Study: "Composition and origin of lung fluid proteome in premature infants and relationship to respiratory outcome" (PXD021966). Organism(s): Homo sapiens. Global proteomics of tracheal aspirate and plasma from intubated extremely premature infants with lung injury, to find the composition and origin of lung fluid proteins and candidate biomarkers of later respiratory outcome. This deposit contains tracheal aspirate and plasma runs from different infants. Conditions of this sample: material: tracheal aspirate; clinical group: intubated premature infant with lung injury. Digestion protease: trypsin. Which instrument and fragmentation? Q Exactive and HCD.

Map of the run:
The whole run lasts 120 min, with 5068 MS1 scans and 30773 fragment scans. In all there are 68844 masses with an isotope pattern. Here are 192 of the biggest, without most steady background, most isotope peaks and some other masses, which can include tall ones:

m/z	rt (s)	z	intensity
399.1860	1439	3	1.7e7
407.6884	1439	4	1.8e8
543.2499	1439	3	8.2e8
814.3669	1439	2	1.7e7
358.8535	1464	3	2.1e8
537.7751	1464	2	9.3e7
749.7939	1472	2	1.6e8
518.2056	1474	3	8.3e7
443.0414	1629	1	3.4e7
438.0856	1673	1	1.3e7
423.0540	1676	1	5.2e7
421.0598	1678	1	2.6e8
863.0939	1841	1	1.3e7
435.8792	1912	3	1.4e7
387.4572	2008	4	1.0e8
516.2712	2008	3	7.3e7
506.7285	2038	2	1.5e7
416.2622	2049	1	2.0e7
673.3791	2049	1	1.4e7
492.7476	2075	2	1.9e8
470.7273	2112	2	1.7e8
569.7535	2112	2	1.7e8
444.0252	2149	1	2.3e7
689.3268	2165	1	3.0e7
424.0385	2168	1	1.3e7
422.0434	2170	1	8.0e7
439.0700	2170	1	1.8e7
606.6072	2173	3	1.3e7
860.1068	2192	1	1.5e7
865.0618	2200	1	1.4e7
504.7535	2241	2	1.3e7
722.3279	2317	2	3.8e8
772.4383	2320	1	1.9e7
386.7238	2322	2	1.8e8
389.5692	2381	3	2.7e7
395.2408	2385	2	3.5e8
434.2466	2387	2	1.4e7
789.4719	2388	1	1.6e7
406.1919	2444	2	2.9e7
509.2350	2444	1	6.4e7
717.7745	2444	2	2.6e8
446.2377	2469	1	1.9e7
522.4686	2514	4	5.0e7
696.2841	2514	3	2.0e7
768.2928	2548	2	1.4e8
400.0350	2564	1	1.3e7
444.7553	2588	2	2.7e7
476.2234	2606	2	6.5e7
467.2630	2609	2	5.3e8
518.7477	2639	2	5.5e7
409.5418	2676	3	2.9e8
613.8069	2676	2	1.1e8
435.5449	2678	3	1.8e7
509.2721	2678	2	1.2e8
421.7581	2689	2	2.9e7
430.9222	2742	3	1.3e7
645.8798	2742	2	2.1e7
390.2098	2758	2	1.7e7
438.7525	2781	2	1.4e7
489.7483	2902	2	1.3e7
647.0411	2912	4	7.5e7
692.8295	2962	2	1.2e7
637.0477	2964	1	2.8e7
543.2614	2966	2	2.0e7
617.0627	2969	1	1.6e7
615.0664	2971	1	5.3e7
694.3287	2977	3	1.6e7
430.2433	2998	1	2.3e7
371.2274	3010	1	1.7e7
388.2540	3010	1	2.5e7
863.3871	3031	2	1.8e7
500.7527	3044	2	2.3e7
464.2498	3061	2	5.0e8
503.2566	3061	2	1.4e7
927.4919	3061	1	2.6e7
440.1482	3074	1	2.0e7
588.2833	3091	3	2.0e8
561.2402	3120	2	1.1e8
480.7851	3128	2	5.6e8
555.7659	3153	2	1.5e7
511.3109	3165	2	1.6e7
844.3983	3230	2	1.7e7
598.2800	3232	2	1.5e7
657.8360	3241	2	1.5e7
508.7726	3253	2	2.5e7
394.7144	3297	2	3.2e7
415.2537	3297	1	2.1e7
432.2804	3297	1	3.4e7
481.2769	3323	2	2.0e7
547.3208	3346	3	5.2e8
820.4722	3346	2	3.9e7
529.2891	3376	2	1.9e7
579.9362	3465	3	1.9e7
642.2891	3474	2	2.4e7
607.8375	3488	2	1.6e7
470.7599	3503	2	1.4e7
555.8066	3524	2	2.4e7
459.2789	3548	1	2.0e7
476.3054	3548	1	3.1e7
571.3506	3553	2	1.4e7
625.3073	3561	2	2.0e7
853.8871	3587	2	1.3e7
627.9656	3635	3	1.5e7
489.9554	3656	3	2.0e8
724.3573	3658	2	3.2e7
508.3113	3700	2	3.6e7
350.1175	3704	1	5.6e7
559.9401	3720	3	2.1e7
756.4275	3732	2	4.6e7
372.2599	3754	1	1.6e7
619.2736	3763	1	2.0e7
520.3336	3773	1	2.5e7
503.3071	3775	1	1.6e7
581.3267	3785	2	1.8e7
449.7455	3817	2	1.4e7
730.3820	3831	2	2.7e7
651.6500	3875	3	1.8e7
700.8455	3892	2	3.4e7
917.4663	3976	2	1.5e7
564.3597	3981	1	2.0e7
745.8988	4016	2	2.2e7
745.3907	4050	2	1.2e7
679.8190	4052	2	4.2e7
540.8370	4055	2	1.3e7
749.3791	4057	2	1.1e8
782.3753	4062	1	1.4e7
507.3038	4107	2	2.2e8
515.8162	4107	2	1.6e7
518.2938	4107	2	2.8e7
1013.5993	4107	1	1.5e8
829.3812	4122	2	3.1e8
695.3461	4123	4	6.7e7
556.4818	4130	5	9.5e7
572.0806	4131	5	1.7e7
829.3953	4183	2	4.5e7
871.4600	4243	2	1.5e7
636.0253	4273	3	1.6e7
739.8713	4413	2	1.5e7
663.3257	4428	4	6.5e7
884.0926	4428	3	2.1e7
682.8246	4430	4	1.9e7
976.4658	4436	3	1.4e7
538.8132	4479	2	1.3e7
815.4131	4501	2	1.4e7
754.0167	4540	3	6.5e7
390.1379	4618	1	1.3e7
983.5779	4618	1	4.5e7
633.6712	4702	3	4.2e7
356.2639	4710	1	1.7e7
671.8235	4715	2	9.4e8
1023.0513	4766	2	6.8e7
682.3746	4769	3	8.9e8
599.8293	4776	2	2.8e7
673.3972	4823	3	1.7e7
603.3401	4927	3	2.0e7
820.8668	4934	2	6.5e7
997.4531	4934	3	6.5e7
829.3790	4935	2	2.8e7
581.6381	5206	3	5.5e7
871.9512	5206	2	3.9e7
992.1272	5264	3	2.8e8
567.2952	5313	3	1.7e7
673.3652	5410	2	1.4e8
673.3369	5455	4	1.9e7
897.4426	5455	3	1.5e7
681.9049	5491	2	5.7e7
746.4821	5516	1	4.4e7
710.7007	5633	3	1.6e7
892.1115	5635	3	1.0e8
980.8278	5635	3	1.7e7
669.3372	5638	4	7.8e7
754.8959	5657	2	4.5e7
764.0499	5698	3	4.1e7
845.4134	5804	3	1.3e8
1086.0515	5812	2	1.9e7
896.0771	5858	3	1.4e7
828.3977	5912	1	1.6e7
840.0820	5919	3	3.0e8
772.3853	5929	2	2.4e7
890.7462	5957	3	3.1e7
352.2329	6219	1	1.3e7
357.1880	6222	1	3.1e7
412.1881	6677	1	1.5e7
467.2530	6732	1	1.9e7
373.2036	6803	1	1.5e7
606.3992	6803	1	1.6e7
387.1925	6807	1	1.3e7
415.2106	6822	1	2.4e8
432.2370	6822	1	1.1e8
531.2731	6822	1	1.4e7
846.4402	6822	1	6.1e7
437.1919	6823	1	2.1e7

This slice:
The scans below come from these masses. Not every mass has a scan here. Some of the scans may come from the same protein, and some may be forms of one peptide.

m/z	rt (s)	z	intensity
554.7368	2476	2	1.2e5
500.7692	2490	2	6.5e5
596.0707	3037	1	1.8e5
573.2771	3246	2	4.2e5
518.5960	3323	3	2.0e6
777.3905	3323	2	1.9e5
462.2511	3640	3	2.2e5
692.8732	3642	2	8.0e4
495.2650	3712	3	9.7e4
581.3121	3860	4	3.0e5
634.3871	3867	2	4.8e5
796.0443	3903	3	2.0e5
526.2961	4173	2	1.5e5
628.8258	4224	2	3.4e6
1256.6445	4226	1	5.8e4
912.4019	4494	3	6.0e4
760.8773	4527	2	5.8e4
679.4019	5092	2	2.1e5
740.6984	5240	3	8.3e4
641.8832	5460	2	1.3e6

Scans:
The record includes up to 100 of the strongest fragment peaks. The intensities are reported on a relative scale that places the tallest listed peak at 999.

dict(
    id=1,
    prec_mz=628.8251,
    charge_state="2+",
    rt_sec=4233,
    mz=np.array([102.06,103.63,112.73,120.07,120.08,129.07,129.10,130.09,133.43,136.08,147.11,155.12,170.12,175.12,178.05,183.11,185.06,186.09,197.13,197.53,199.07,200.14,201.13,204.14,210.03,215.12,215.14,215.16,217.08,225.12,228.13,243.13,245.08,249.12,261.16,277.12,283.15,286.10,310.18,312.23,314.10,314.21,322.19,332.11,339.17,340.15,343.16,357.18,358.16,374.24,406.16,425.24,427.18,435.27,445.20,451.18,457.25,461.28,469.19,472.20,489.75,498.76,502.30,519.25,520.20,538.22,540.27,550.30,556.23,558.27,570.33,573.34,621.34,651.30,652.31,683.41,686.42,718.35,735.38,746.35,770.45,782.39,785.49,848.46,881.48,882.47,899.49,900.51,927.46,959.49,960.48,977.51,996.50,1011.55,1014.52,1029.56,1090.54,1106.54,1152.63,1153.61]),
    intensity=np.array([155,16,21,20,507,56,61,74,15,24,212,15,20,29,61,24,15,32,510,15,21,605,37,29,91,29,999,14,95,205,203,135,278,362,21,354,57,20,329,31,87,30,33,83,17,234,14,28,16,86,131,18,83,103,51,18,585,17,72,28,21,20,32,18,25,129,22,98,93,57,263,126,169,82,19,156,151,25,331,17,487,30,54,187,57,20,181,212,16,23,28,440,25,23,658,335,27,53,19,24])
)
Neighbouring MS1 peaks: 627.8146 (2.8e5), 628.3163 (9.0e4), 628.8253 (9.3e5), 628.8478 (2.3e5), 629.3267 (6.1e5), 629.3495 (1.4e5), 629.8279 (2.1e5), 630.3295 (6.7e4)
Assignment: EIDESLIFYK - 0.99
Peak labels:
147.11 y1
310.18 y2
457.25 y3
570.33 y4
683.41 y5
770.45 y6
899.49 y7
1014.52 y8
243.13 b2
358.16 b3
129.10 y1-H2O
130.09 y1-NH3
881.48 y7-H2O
882.47 y7-NH3
996.50 y8-H2O
498.76 y8-H2O^2
225.12 b2-H2O
340.15 b3-H2O
469.19 b4-H2O
556.23 b5-H2O
782.39 b7-H2O
102.06 a1
215.14 a2
183.11 internal-SL-H2O
199.07 internal-ES-H2O
201.13 internal-SL
217.08 internal-ES
245.08 internal-DE
314.10 internal-DES-H2O
314.21 internal-SLI
332.11 internal-DES
374.24 internal-LIF
445.20 internal-IDES
461.28 internal-SLIF
120.08 imm F
136.08 imm Y
Apparently also in the isolation window: FEELNADLFR, charge 2, m/z 627.31; its peaks: y1 175.12, b2 277.12, y2 322.19, b3 406.16, y3 435.27, b4 519.25, y4 550.30, y5 621.34, y6 735.38, y7 848.46, y8 977.51, y9 1106.54

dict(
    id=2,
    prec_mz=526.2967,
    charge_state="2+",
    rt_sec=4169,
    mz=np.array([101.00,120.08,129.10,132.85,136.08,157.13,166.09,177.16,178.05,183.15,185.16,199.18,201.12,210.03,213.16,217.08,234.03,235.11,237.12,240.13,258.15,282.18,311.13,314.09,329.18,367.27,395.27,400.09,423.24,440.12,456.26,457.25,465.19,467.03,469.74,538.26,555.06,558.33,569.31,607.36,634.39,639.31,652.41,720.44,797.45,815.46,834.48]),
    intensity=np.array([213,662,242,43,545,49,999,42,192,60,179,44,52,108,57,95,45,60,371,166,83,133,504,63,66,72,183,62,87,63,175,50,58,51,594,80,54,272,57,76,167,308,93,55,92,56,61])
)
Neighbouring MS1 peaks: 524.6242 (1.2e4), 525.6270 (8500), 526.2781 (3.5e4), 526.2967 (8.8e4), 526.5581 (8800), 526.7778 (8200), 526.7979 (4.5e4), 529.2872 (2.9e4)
Assignment: EKPLALYAF - 0.98
Peak labels:
166.09 y1
237.12 y2
258.15 b2
652.41 b6
815.46 b7
240.13 b2-H2O
634.39 b6-H2O
797.45 b7-H2O
235.11 internal-YA
282.18 internal-PLA
395.27 internal-PLAL
558.33 internal-PLALY
120.08 imm F
136.08 imm Y

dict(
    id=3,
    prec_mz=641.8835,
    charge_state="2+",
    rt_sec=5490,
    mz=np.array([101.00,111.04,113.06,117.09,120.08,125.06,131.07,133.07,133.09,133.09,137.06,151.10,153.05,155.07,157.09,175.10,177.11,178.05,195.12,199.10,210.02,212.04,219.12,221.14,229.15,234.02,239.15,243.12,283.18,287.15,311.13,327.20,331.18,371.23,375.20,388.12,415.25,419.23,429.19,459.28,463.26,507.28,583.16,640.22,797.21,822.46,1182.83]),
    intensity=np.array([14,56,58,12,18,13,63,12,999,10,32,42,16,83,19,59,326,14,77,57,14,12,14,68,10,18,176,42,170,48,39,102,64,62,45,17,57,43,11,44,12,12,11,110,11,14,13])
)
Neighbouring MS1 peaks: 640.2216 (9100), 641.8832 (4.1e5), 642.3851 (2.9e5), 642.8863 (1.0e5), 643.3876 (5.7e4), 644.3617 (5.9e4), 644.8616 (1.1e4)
Assignment: no confident match

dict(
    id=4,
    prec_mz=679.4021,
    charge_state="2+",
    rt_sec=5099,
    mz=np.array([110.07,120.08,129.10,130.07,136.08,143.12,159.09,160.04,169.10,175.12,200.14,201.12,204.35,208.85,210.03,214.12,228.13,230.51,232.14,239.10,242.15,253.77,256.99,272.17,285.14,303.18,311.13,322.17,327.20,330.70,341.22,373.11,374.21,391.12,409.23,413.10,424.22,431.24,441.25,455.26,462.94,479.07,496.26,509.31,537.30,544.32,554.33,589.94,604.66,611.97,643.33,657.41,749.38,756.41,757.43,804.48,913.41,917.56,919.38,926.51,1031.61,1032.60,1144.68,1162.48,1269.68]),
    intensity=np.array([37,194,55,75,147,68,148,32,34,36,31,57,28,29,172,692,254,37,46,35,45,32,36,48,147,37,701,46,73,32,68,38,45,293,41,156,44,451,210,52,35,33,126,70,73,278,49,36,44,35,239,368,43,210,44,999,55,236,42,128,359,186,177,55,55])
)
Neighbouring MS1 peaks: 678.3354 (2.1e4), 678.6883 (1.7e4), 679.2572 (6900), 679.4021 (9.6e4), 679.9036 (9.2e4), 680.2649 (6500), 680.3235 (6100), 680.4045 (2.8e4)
Assignment: VNLNIFLLGAAGR - 0.99
Peak labels:
175.12 y1
232.14 y2
303.18 y3
374.21 y4
431.24 y5
544.32 y6
657.41 y7
804.48 y8
917.56 y9
1031.61 y10
1144.68 y11
214.12 b2
327.20 b3
441.25 b4
554.33 b5
424.22 b4-NH3
537.30 b5-NH3
200.14 internal-NL-CO
228.13 internal-NL
242.15 internal-LGA
341.22 internal-LNI
455.26 internal-NLNI
120.08 imm F

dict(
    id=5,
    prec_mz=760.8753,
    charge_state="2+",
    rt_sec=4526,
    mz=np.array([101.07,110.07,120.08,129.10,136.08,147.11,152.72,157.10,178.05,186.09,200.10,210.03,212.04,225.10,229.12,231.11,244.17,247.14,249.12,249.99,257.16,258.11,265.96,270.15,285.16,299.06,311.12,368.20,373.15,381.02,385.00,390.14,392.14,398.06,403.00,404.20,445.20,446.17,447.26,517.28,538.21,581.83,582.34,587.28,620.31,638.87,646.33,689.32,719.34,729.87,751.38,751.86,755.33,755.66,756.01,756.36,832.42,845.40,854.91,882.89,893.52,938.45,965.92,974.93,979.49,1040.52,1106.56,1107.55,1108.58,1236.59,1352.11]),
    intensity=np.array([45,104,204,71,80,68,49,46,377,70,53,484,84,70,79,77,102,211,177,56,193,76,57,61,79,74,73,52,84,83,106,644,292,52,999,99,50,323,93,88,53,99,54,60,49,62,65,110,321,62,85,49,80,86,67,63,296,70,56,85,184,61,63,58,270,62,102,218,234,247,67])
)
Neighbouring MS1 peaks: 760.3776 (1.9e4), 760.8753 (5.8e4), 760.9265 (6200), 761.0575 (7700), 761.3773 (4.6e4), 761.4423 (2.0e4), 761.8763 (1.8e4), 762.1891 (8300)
Assignment: AGGVEQFISDIC(+57.02)PK - 0.99
Peak labels:
147.11 y1
244.17 y2
404.20 y3
517.28 y4
719.34 y6
832.42 y7
979.49 y8
1107.55 y9
1236.59 y10
186.09 b3
285.16 b4
689.32 b7
129.10 y1-H2O
101.07 a2
257.16 a4
751.86 precursor-H2O^2
120.08 imm F

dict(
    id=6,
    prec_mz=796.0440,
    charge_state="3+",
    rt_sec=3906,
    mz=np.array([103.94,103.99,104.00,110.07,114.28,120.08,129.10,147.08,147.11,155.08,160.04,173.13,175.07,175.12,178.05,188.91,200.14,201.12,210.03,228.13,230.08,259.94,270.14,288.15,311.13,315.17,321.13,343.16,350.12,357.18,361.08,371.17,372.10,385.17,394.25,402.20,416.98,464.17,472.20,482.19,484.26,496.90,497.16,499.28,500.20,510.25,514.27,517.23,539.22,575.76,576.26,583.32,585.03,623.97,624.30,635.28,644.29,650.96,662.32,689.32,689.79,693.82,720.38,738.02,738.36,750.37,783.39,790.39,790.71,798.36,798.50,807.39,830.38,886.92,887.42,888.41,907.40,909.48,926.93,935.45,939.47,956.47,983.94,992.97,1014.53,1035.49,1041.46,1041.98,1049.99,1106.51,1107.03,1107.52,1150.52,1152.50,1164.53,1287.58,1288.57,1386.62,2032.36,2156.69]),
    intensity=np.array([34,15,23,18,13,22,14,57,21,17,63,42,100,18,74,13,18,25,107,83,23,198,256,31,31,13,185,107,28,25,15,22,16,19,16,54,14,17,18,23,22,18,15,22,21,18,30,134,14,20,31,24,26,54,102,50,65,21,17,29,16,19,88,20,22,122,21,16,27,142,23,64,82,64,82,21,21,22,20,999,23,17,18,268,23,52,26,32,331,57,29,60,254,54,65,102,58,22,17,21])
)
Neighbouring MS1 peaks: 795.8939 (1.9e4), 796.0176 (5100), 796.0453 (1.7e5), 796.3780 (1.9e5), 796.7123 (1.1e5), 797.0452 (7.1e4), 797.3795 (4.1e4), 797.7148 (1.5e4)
Assignment: SSLNDPLC(+57.02)LVHPSSETC(+57.02)NSIR - 0.99
Peak labels:
175.12 y1
750.37 y6
1150.52 y10
575.76 y10^2
1287.58 y11
644.29 y11^2
693.82 y12^2
830.38 y14^2
886.92 y15^2
935.45 y16^2
992.97 y17^2
1049.99 y18^2
738.02 y19^3
175.07 b2
288.15 b3
402.20 b4
517.23 b5
1106.51 b20^2
635.28 y11-H2O^2
926.93 y16-NH3^2
270.14 b3-H2O
385.17 b4-NH3
500.20 b5-NH3
1041.46 b19-NH3^2
147.08 a2
173.13 internal-SL-CO
200.14 internal-LN-CO
201.12 internal-SL
228.13 internal-LN
230.08 internal-ND
315.17 internal-SLN
343.16 internal-LND
371.17 internal-PLC(+57.02)
484.26 internal-PLC(+57.02)L
510.25 internal-C(+57.02)LVH
110.07 imm H
887.42 y15^2+i

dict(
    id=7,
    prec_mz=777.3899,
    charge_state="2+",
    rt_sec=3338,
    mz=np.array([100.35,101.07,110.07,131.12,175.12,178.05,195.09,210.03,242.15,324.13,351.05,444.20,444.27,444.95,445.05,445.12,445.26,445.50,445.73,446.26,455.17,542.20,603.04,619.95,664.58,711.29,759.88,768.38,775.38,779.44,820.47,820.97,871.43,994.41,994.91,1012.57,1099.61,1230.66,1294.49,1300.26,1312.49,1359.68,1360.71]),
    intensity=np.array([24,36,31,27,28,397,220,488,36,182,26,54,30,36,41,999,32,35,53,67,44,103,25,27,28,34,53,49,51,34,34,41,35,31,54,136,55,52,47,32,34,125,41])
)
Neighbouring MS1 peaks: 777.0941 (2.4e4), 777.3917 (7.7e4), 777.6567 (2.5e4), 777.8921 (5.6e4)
Assignment: GHEMSPQVATLIDR - 0.90
Peak labels:
175.12 y1
1012.57 y9
1099.61 y10
1230.66 y11
195.09 b2
324.13 b3
455.17 b4
542.20 b5
768.38 precursor-H2O^2
101.07 imm Q
110.07 imm H

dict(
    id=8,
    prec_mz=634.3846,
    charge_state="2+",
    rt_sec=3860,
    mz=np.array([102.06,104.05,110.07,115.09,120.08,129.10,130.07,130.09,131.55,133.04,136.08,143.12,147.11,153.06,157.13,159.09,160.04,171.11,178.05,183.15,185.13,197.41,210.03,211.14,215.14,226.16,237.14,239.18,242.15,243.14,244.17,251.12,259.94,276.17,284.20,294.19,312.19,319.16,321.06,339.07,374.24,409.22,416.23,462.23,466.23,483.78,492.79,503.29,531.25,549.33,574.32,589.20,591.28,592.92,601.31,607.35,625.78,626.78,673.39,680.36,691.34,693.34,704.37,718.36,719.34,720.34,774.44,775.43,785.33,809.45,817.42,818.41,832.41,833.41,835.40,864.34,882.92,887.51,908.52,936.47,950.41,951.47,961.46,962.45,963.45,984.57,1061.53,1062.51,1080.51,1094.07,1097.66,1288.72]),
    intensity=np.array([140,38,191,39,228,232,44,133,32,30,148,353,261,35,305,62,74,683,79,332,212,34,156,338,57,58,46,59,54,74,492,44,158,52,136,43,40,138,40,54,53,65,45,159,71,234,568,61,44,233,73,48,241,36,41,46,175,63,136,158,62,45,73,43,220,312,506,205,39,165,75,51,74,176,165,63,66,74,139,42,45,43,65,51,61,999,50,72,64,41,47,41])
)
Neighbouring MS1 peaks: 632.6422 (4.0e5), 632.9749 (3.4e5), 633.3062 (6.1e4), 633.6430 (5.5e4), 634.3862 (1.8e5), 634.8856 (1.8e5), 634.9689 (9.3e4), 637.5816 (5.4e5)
Assignment: AVLPLTVAEVQK - 0.99
Peak labels:
147.11 y1
374.24 y3
503.29 y4
574.32 y5
673.39 y6
774.44 y7
887.51 y8
984.57 y9
492.79 y9^2
1097.66 y10
549.33 y10^2
171.11 b2
284.20 b3
129.10 y1-H2O
130.09 y1-NH3
483.78 y9-H2O^2
143.12 a2
312.19 internal-PLT
102.06 imm E

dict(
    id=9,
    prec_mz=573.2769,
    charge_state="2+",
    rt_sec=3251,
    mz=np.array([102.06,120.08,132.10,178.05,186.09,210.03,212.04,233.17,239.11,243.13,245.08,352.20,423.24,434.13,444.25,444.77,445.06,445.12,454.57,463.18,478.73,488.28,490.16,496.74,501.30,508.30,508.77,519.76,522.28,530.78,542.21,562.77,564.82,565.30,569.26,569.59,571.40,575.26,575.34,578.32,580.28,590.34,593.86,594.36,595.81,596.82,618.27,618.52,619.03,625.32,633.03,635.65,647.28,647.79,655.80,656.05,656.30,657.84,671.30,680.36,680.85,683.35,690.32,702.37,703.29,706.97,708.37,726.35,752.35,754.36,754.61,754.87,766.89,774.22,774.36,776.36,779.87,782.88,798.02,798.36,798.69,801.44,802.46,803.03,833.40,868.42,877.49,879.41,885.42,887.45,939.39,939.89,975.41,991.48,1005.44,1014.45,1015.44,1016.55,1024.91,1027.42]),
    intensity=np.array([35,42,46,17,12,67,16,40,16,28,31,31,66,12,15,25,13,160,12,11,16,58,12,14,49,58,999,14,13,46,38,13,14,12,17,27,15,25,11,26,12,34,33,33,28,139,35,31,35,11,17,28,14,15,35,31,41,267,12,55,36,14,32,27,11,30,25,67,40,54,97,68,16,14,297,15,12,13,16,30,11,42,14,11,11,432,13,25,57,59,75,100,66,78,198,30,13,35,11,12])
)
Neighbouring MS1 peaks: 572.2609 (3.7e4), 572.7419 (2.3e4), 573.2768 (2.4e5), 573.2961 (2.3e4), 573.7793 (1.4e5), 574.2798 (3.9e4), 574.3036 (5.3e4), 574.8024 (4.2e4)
Assignment: THLAPYSDEL - 0.75; or something else - 0.25
Peak labels:
132.10 y1
239.11 b2
352.20 b3
423.24 b4
683.35 b6
885.42 b8
1014.45 b9
243.13 y2-H2O
102.06 imm E

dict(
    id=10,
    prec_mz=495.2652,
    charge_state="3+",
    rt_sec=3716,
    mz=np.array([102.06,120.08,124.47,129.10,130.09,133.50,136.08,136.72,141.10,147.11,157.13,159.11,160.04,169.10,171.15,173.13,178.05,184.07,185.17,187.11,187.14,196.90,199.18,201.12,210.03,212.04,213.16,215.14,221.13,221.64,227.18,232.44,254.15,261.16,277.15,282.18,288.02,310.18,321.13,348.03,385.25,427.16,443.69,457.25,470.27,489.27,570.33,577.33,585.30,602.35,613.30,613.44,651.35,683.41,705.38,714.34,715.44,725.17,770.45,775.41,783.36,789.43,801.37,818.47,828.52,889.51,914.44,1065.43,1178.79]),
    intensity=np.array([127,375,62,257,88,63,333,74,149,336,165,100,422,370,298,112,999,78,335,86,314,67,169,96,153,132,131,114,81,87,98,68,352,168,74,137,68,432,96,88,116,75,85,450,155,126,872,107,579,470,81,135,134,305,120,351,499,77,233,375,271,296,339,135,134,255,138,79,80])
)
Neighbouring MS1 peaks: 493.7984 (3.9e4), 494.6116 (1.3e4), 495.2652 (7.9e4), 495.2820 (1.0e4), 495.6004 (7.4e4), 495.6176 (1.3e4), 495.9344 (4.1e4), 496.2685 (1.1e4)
Against scan 1, the neutral mass is about 227.14 Da heavier. Shared peaks include scan 1's y1, y2, y3, y4, y5 and y6. Moved by the same mass: that scan's b2 to 470.27 (b4 here), b3 to 585.30 (b5 here).
Assignment: AREIDESLIFYK - 0.99
Peak labels:
147.11 y1
310.18 y2
457.25 y3
570.33 y4
683.41 y5
770.45 y6
470.27 b4
585.30 b5
714.34 b6
801.37 b7
129.10 y1-H2O
130.09 y1-NH3
277.15 y4-NH3^2
783.36 b7-H2O
102.06 imm E
120.08 imm F
136.08 imm Y

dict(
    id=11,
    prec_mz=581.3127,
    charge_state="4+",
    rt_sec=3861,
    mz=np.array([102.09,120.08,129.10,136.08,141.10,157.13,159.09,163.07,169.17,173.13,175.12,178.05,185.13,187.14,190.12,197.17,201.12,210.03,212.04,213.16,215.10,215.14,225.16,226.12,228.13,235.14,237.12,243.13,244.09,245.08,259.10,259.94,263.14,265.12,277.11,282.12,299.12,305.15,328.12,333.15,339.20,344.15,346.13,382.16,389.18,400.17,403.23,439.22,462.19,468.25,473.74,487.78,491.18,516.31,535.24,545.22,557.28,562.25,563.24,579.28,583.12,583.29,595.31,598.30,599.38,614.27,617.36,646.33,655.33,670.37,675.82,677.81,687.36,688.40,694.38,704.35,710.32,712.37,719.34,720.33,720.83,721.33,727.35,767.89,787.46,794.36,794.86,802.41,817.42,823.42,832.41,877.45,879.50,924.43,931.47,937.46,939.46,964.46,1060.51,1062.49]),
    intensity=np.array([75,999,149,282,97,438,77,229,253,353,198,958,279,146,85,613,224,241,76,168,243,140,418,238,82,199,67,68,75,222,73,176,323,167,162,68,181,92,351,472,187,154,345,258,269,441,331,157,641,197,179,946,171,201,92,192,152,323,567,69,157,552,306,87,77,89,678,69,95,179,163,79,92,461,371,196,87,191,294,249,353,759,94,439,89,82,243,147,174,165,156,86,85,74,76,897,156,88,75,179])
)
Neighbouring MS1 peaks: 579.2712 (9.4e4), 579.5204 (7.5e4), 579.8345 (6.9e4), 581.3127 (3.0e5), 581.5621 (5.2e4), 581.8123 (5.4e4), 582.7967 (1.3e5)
Assignment: ALLEVNKGHEMSPQVATLIDR isolated at M+1 - 0.90
Peak labels:
175.12 y1
403.23 y3
516.31 y4
617.36 y5
688.40 y6
787.46 y7
185.13 b2
655.33 b12^2
767.89 b14^2
817.42 b15^2
646.33 b12-H2O^2
157.13 a2

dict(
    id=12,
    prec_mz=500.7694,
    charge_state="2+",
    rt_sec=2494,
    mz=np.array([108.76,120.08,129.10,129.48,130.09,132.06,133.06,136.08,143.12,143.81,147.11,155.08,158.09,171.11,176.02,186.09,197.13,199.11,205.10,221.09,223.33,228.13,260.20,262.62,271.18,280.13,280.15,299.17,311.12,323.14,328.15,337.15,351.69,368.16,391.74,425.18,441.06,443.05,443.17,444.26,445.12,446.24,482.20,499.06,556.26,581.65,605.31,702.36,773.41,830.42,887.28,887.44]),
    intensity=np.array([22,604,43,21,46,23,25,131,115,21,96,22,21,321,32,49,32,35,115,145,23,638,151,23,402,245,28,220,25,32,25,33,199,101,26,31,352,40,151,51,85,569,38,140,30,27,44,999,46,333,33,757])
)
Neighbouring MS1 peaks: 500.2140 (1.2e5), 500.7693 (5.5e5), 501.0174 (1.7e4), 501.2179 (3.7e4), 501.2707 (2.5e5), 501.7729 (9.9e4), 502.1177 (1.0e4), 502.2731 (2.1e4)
Assignment: LGGAPTEDLK - 0.99
Peak labels:
147.11 y1
260.20 y2
605.31 y5
702.36 y6
351.69 y6^2
773.41 y7
830.42 y8
887.44 y9
171.11 b2
228.13 b3
299.17 b4
129.10 y1-H2O
130.09 y1-NH3
143.12 a2
271.18 a4
186.09 internal-GGA
199.11 internal-PT
328.15 internal-PTE
443.17 internal-PTED
556.26 internal-PTEDL

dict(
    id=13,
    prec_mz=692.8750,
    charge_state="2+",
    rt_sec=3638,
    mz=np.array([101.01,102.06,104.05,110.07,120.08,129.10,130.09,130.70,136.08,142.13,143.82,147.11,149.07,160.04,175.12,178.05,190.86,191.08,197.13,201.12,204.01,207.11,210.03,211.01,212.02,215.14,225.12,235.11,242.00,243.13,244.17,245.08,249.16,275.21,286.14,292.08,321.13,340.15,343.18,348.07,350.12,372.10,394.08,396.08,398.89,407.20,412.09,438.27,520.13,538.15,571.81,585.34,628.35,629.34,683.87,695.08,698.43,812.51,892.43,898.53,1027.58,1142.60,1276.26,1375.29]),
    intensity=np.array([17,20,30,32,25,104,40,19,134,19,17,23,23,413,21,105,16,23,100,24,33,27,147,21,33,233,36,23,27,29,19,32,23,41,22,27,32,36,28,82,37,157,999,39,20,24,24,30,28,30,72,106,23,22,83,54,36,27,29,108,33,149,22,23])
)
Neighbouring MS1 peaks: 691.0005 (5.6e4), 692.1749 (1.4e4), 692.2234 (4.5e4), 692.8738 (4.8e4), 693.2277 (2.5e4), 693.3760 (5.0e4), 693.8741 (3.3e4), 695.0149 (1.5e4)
Compared with scan 1, the neutral mass is about 128.10 Da heavier. Recurring here: scan 1's b2 and y1. Moved by the same mass: that scan's y2 to 438.27 (y3 here), y3 to 585.34 (y4 here), y4 to 698.43 (y5 here), y6 to 898.53 (y7 here), y7 to 1027.58 (y8 here).
Assignment: EIDESLIFYKK - 0.99
Peak labels:
147.11 y1
275.21 y2
438.27 y3
585.34 y4
698.43 y5
898.53 y7
1027.58 y8
1142.60 y9
571.81 y9^2
628.35 y10^2
243.13 b2
129.10 y1-H2O
130.09 y1-NH3
225.12 b2-H2O
340.15 b3-H2O
102.06 a1
215.14 a2
683.87 precursor-H2O^2
120.08 imm F
136.08 imm Y

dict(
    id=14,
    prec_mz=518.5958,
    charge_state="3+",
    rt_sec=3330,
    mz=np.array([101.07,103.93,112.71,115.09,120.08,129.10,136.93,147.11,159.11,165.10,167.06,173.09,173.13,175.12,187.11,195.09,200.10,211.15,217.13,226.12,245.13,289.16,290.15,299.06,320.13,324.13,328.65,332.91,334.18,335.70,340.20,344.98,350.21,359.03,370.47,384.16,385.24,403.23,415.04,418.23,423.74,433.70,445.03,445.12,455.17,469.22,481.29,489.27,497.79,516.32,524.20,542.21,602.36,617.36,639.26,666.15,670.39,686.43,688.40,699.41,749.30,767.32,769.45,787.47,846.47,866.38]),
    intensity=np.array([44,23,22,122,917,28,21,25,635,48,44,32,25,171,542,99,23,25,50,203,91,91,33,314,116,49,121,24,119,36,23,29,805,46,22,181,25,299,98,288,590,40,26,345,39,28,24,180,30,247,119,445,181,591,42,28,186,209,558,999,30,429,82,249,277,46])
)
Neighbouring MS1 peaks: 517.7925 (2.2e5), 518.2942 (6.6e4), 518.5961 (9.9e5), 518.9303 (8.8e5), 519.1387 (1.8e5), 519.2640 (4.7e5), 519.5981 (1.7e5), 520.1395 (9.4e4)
The same neutral mass as scan 7, at another charge and at about the same time. Shared peaks include scan 7's b2, b3, b4, b5 and y1.
Assignment: GHEMSPQVATLIDR - 0.99
Peak labels:
175.12 y1
290.15 y2
403.23 y3
516.32 y4
617.36 y5
688.40 y6
787.47 y7
195.09 b2
324.13 b3
455.17 b4
542.21 b5
639.26 b6
320.13 b6^2
767.32 b7
384.16 b7^2
866.38 b8
433.70 b8^2
469.22 b9^2
670.39 y6-H2O
335.70 y6-H2O^2
497.79 y9-H2O^2
524.20 b5-H2O
749.30 b7-H2O
101.07 imm Q

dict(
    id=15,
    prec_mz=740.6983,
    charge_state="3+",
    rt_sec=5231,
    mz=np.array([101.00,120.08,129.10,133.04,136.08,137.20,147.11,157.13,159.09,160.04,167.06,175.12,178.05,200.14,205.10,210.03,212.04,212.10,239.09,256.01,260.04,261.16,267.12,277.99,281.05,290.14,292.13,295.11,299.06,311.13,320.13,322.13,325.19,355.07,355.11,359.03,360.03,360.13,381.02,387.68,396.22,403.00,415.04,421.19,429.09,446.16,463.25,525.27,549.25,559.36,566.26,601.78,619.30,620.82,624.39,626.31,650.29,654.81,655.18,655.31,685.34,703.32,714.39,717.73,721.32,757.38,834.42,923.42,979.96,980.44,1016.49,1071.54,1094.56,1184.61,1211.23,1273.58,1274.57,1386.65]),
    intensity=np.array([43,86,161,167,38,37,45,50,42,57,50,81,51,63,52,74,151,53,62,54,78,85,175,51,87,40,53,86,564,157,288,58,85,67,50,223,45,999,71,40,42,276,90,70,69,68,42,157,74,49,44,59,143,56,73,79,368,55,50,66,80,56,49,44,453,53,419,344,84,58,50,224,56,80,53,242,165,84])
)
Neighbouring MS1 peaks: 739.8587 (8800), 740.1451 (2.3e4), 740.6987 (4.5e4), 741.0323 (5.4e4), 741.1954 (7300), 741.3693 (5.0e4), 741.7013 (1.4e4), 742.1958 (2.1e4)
Assignment: KWELEAC(+57.02)VDAALLATQMDR - 0.99
Peak labels:
175.12 y1
290.14 y2
421.19 y3
549.25 y4
650.29 y5
721.32 y6
834.42 y7
757.38 b6
1016.49 b8
566.26 b9^2
601.78 b10^2
1273.58 b11
1386.65 b12
703.32 y6-H2O
685.34 b12-NH3^2
133.04 imm C(cam)
159.09 imm W

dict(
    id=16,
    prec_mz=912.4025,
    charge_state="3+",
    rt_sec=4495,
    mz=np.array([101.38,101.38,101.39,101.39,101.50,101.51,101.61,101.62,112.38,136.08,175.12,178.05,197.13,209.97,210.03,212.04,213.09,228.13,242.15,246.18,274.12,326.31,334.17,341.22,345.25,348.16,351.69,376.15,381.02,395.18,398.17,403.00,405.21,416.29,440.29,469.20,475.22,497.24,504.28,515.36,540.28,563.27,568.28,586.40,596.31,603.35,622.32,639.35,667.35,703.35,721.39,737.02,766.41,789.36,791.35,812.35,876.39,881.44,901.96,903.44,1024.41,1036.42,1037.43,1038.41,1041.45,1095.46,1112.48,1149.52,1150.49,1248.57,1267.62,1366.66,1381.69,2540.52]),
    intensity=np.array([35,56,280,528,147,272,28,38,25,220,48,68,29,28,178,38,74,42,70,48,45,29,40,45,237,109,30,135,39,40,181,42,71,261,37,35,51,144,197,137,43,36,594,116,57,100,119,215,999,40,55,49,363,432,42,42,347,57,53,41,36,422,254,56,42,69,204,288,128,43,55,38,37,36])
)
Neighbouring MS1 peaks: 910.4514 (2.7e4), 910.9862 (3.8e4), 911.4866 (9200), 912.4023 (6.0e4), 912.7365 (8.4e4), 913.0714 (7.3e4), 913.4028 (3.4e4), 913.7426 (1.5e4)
Assignment: YFNAGQTC(+57.02)VAPDYVLC(+57.02)SPEMQER - 0.90
Peak labels:
175.12 y1
563.27 y4
789.36 y6
395.18 y6^2
876.39 y7
1036.42 y8
1149.52 y9
1248.57 y10
812.35 y13^2
1041.45 b9
1112.48 b10
1024.41 b9-NH3
1095.46 b10-NH3
376.15 internal-PDY
475.22 internal-PDYV
136.08 imm Y

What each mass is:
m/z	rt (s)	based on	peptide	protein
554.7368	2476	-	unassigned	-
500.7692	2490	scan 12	LGGAPTEDLK	MSLN
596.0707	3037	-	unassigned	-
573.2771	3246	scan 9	THLAPYSDEL (uncertain)	APOA1, if the peptide is right
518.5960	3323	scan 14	GHEMSPQVATLIDR	a variant or close relative of MSLN
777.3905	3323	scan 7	GHEMSPQVATLIDR	a variant or close relative of MSLN
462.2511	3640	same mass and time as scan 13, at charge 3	EIDESLIFYKK	MSLN
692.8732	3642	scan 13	EIDESLIFYKK	MSLN
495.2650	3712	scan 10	AREIDESLIFYK	MSLN
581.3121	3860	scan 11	ALLEVNKGHEMSPQVATLIDR isolated at M+1	a variant or close relative of MSLN
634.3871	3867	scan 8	AVLPLTVAEVQK	MSLN
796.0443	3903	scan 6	SSLNDPLC(+57.02)LVHPSSETC(+57.02)NSIR	PROM1
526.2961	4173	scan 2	EKPLALYAF	ALDH3B1 (or a close relative)
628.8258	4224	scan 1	EIDESLIFYK	MSLN
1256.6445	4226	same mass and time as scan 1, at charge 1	EIDESLIFYK	MSLN
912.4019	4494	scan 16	YFNAGQTC(+57.02)VAPDYVLC(+57.02)SPEMQER	ALDH3B1 (or a close relative)
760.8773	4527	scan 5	AGGVEQFISDIC(+57.02)PK	CD9
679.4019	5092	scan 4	VNLNIFLLGAAGR	PROM1
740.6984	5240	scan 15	KWELEAC(+57.02)VDAALLATQMDR	MSLN
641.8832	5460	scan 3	unassigned	-

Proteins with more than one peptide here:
- Scans 1, 7, 8, 10, 11, 12, 13, 14 and 15: 8 peptides of Mesothelin (MSLN, Q13421) or of its close relatives.
- Scans 2 and 16: 2 peptides of Aldehyde dehydrogenase family 3 member B1 (ALDH3B1, P43353). These scans cover residues 237-259 and 359-367 of its 468 residues. Each could also come from a close relative.
- Scans 4 and 6: 2 peptides of Prominin-1 (PROM1, O43490). These scans cover residues 300-320 and 603-615 of its 865 residues.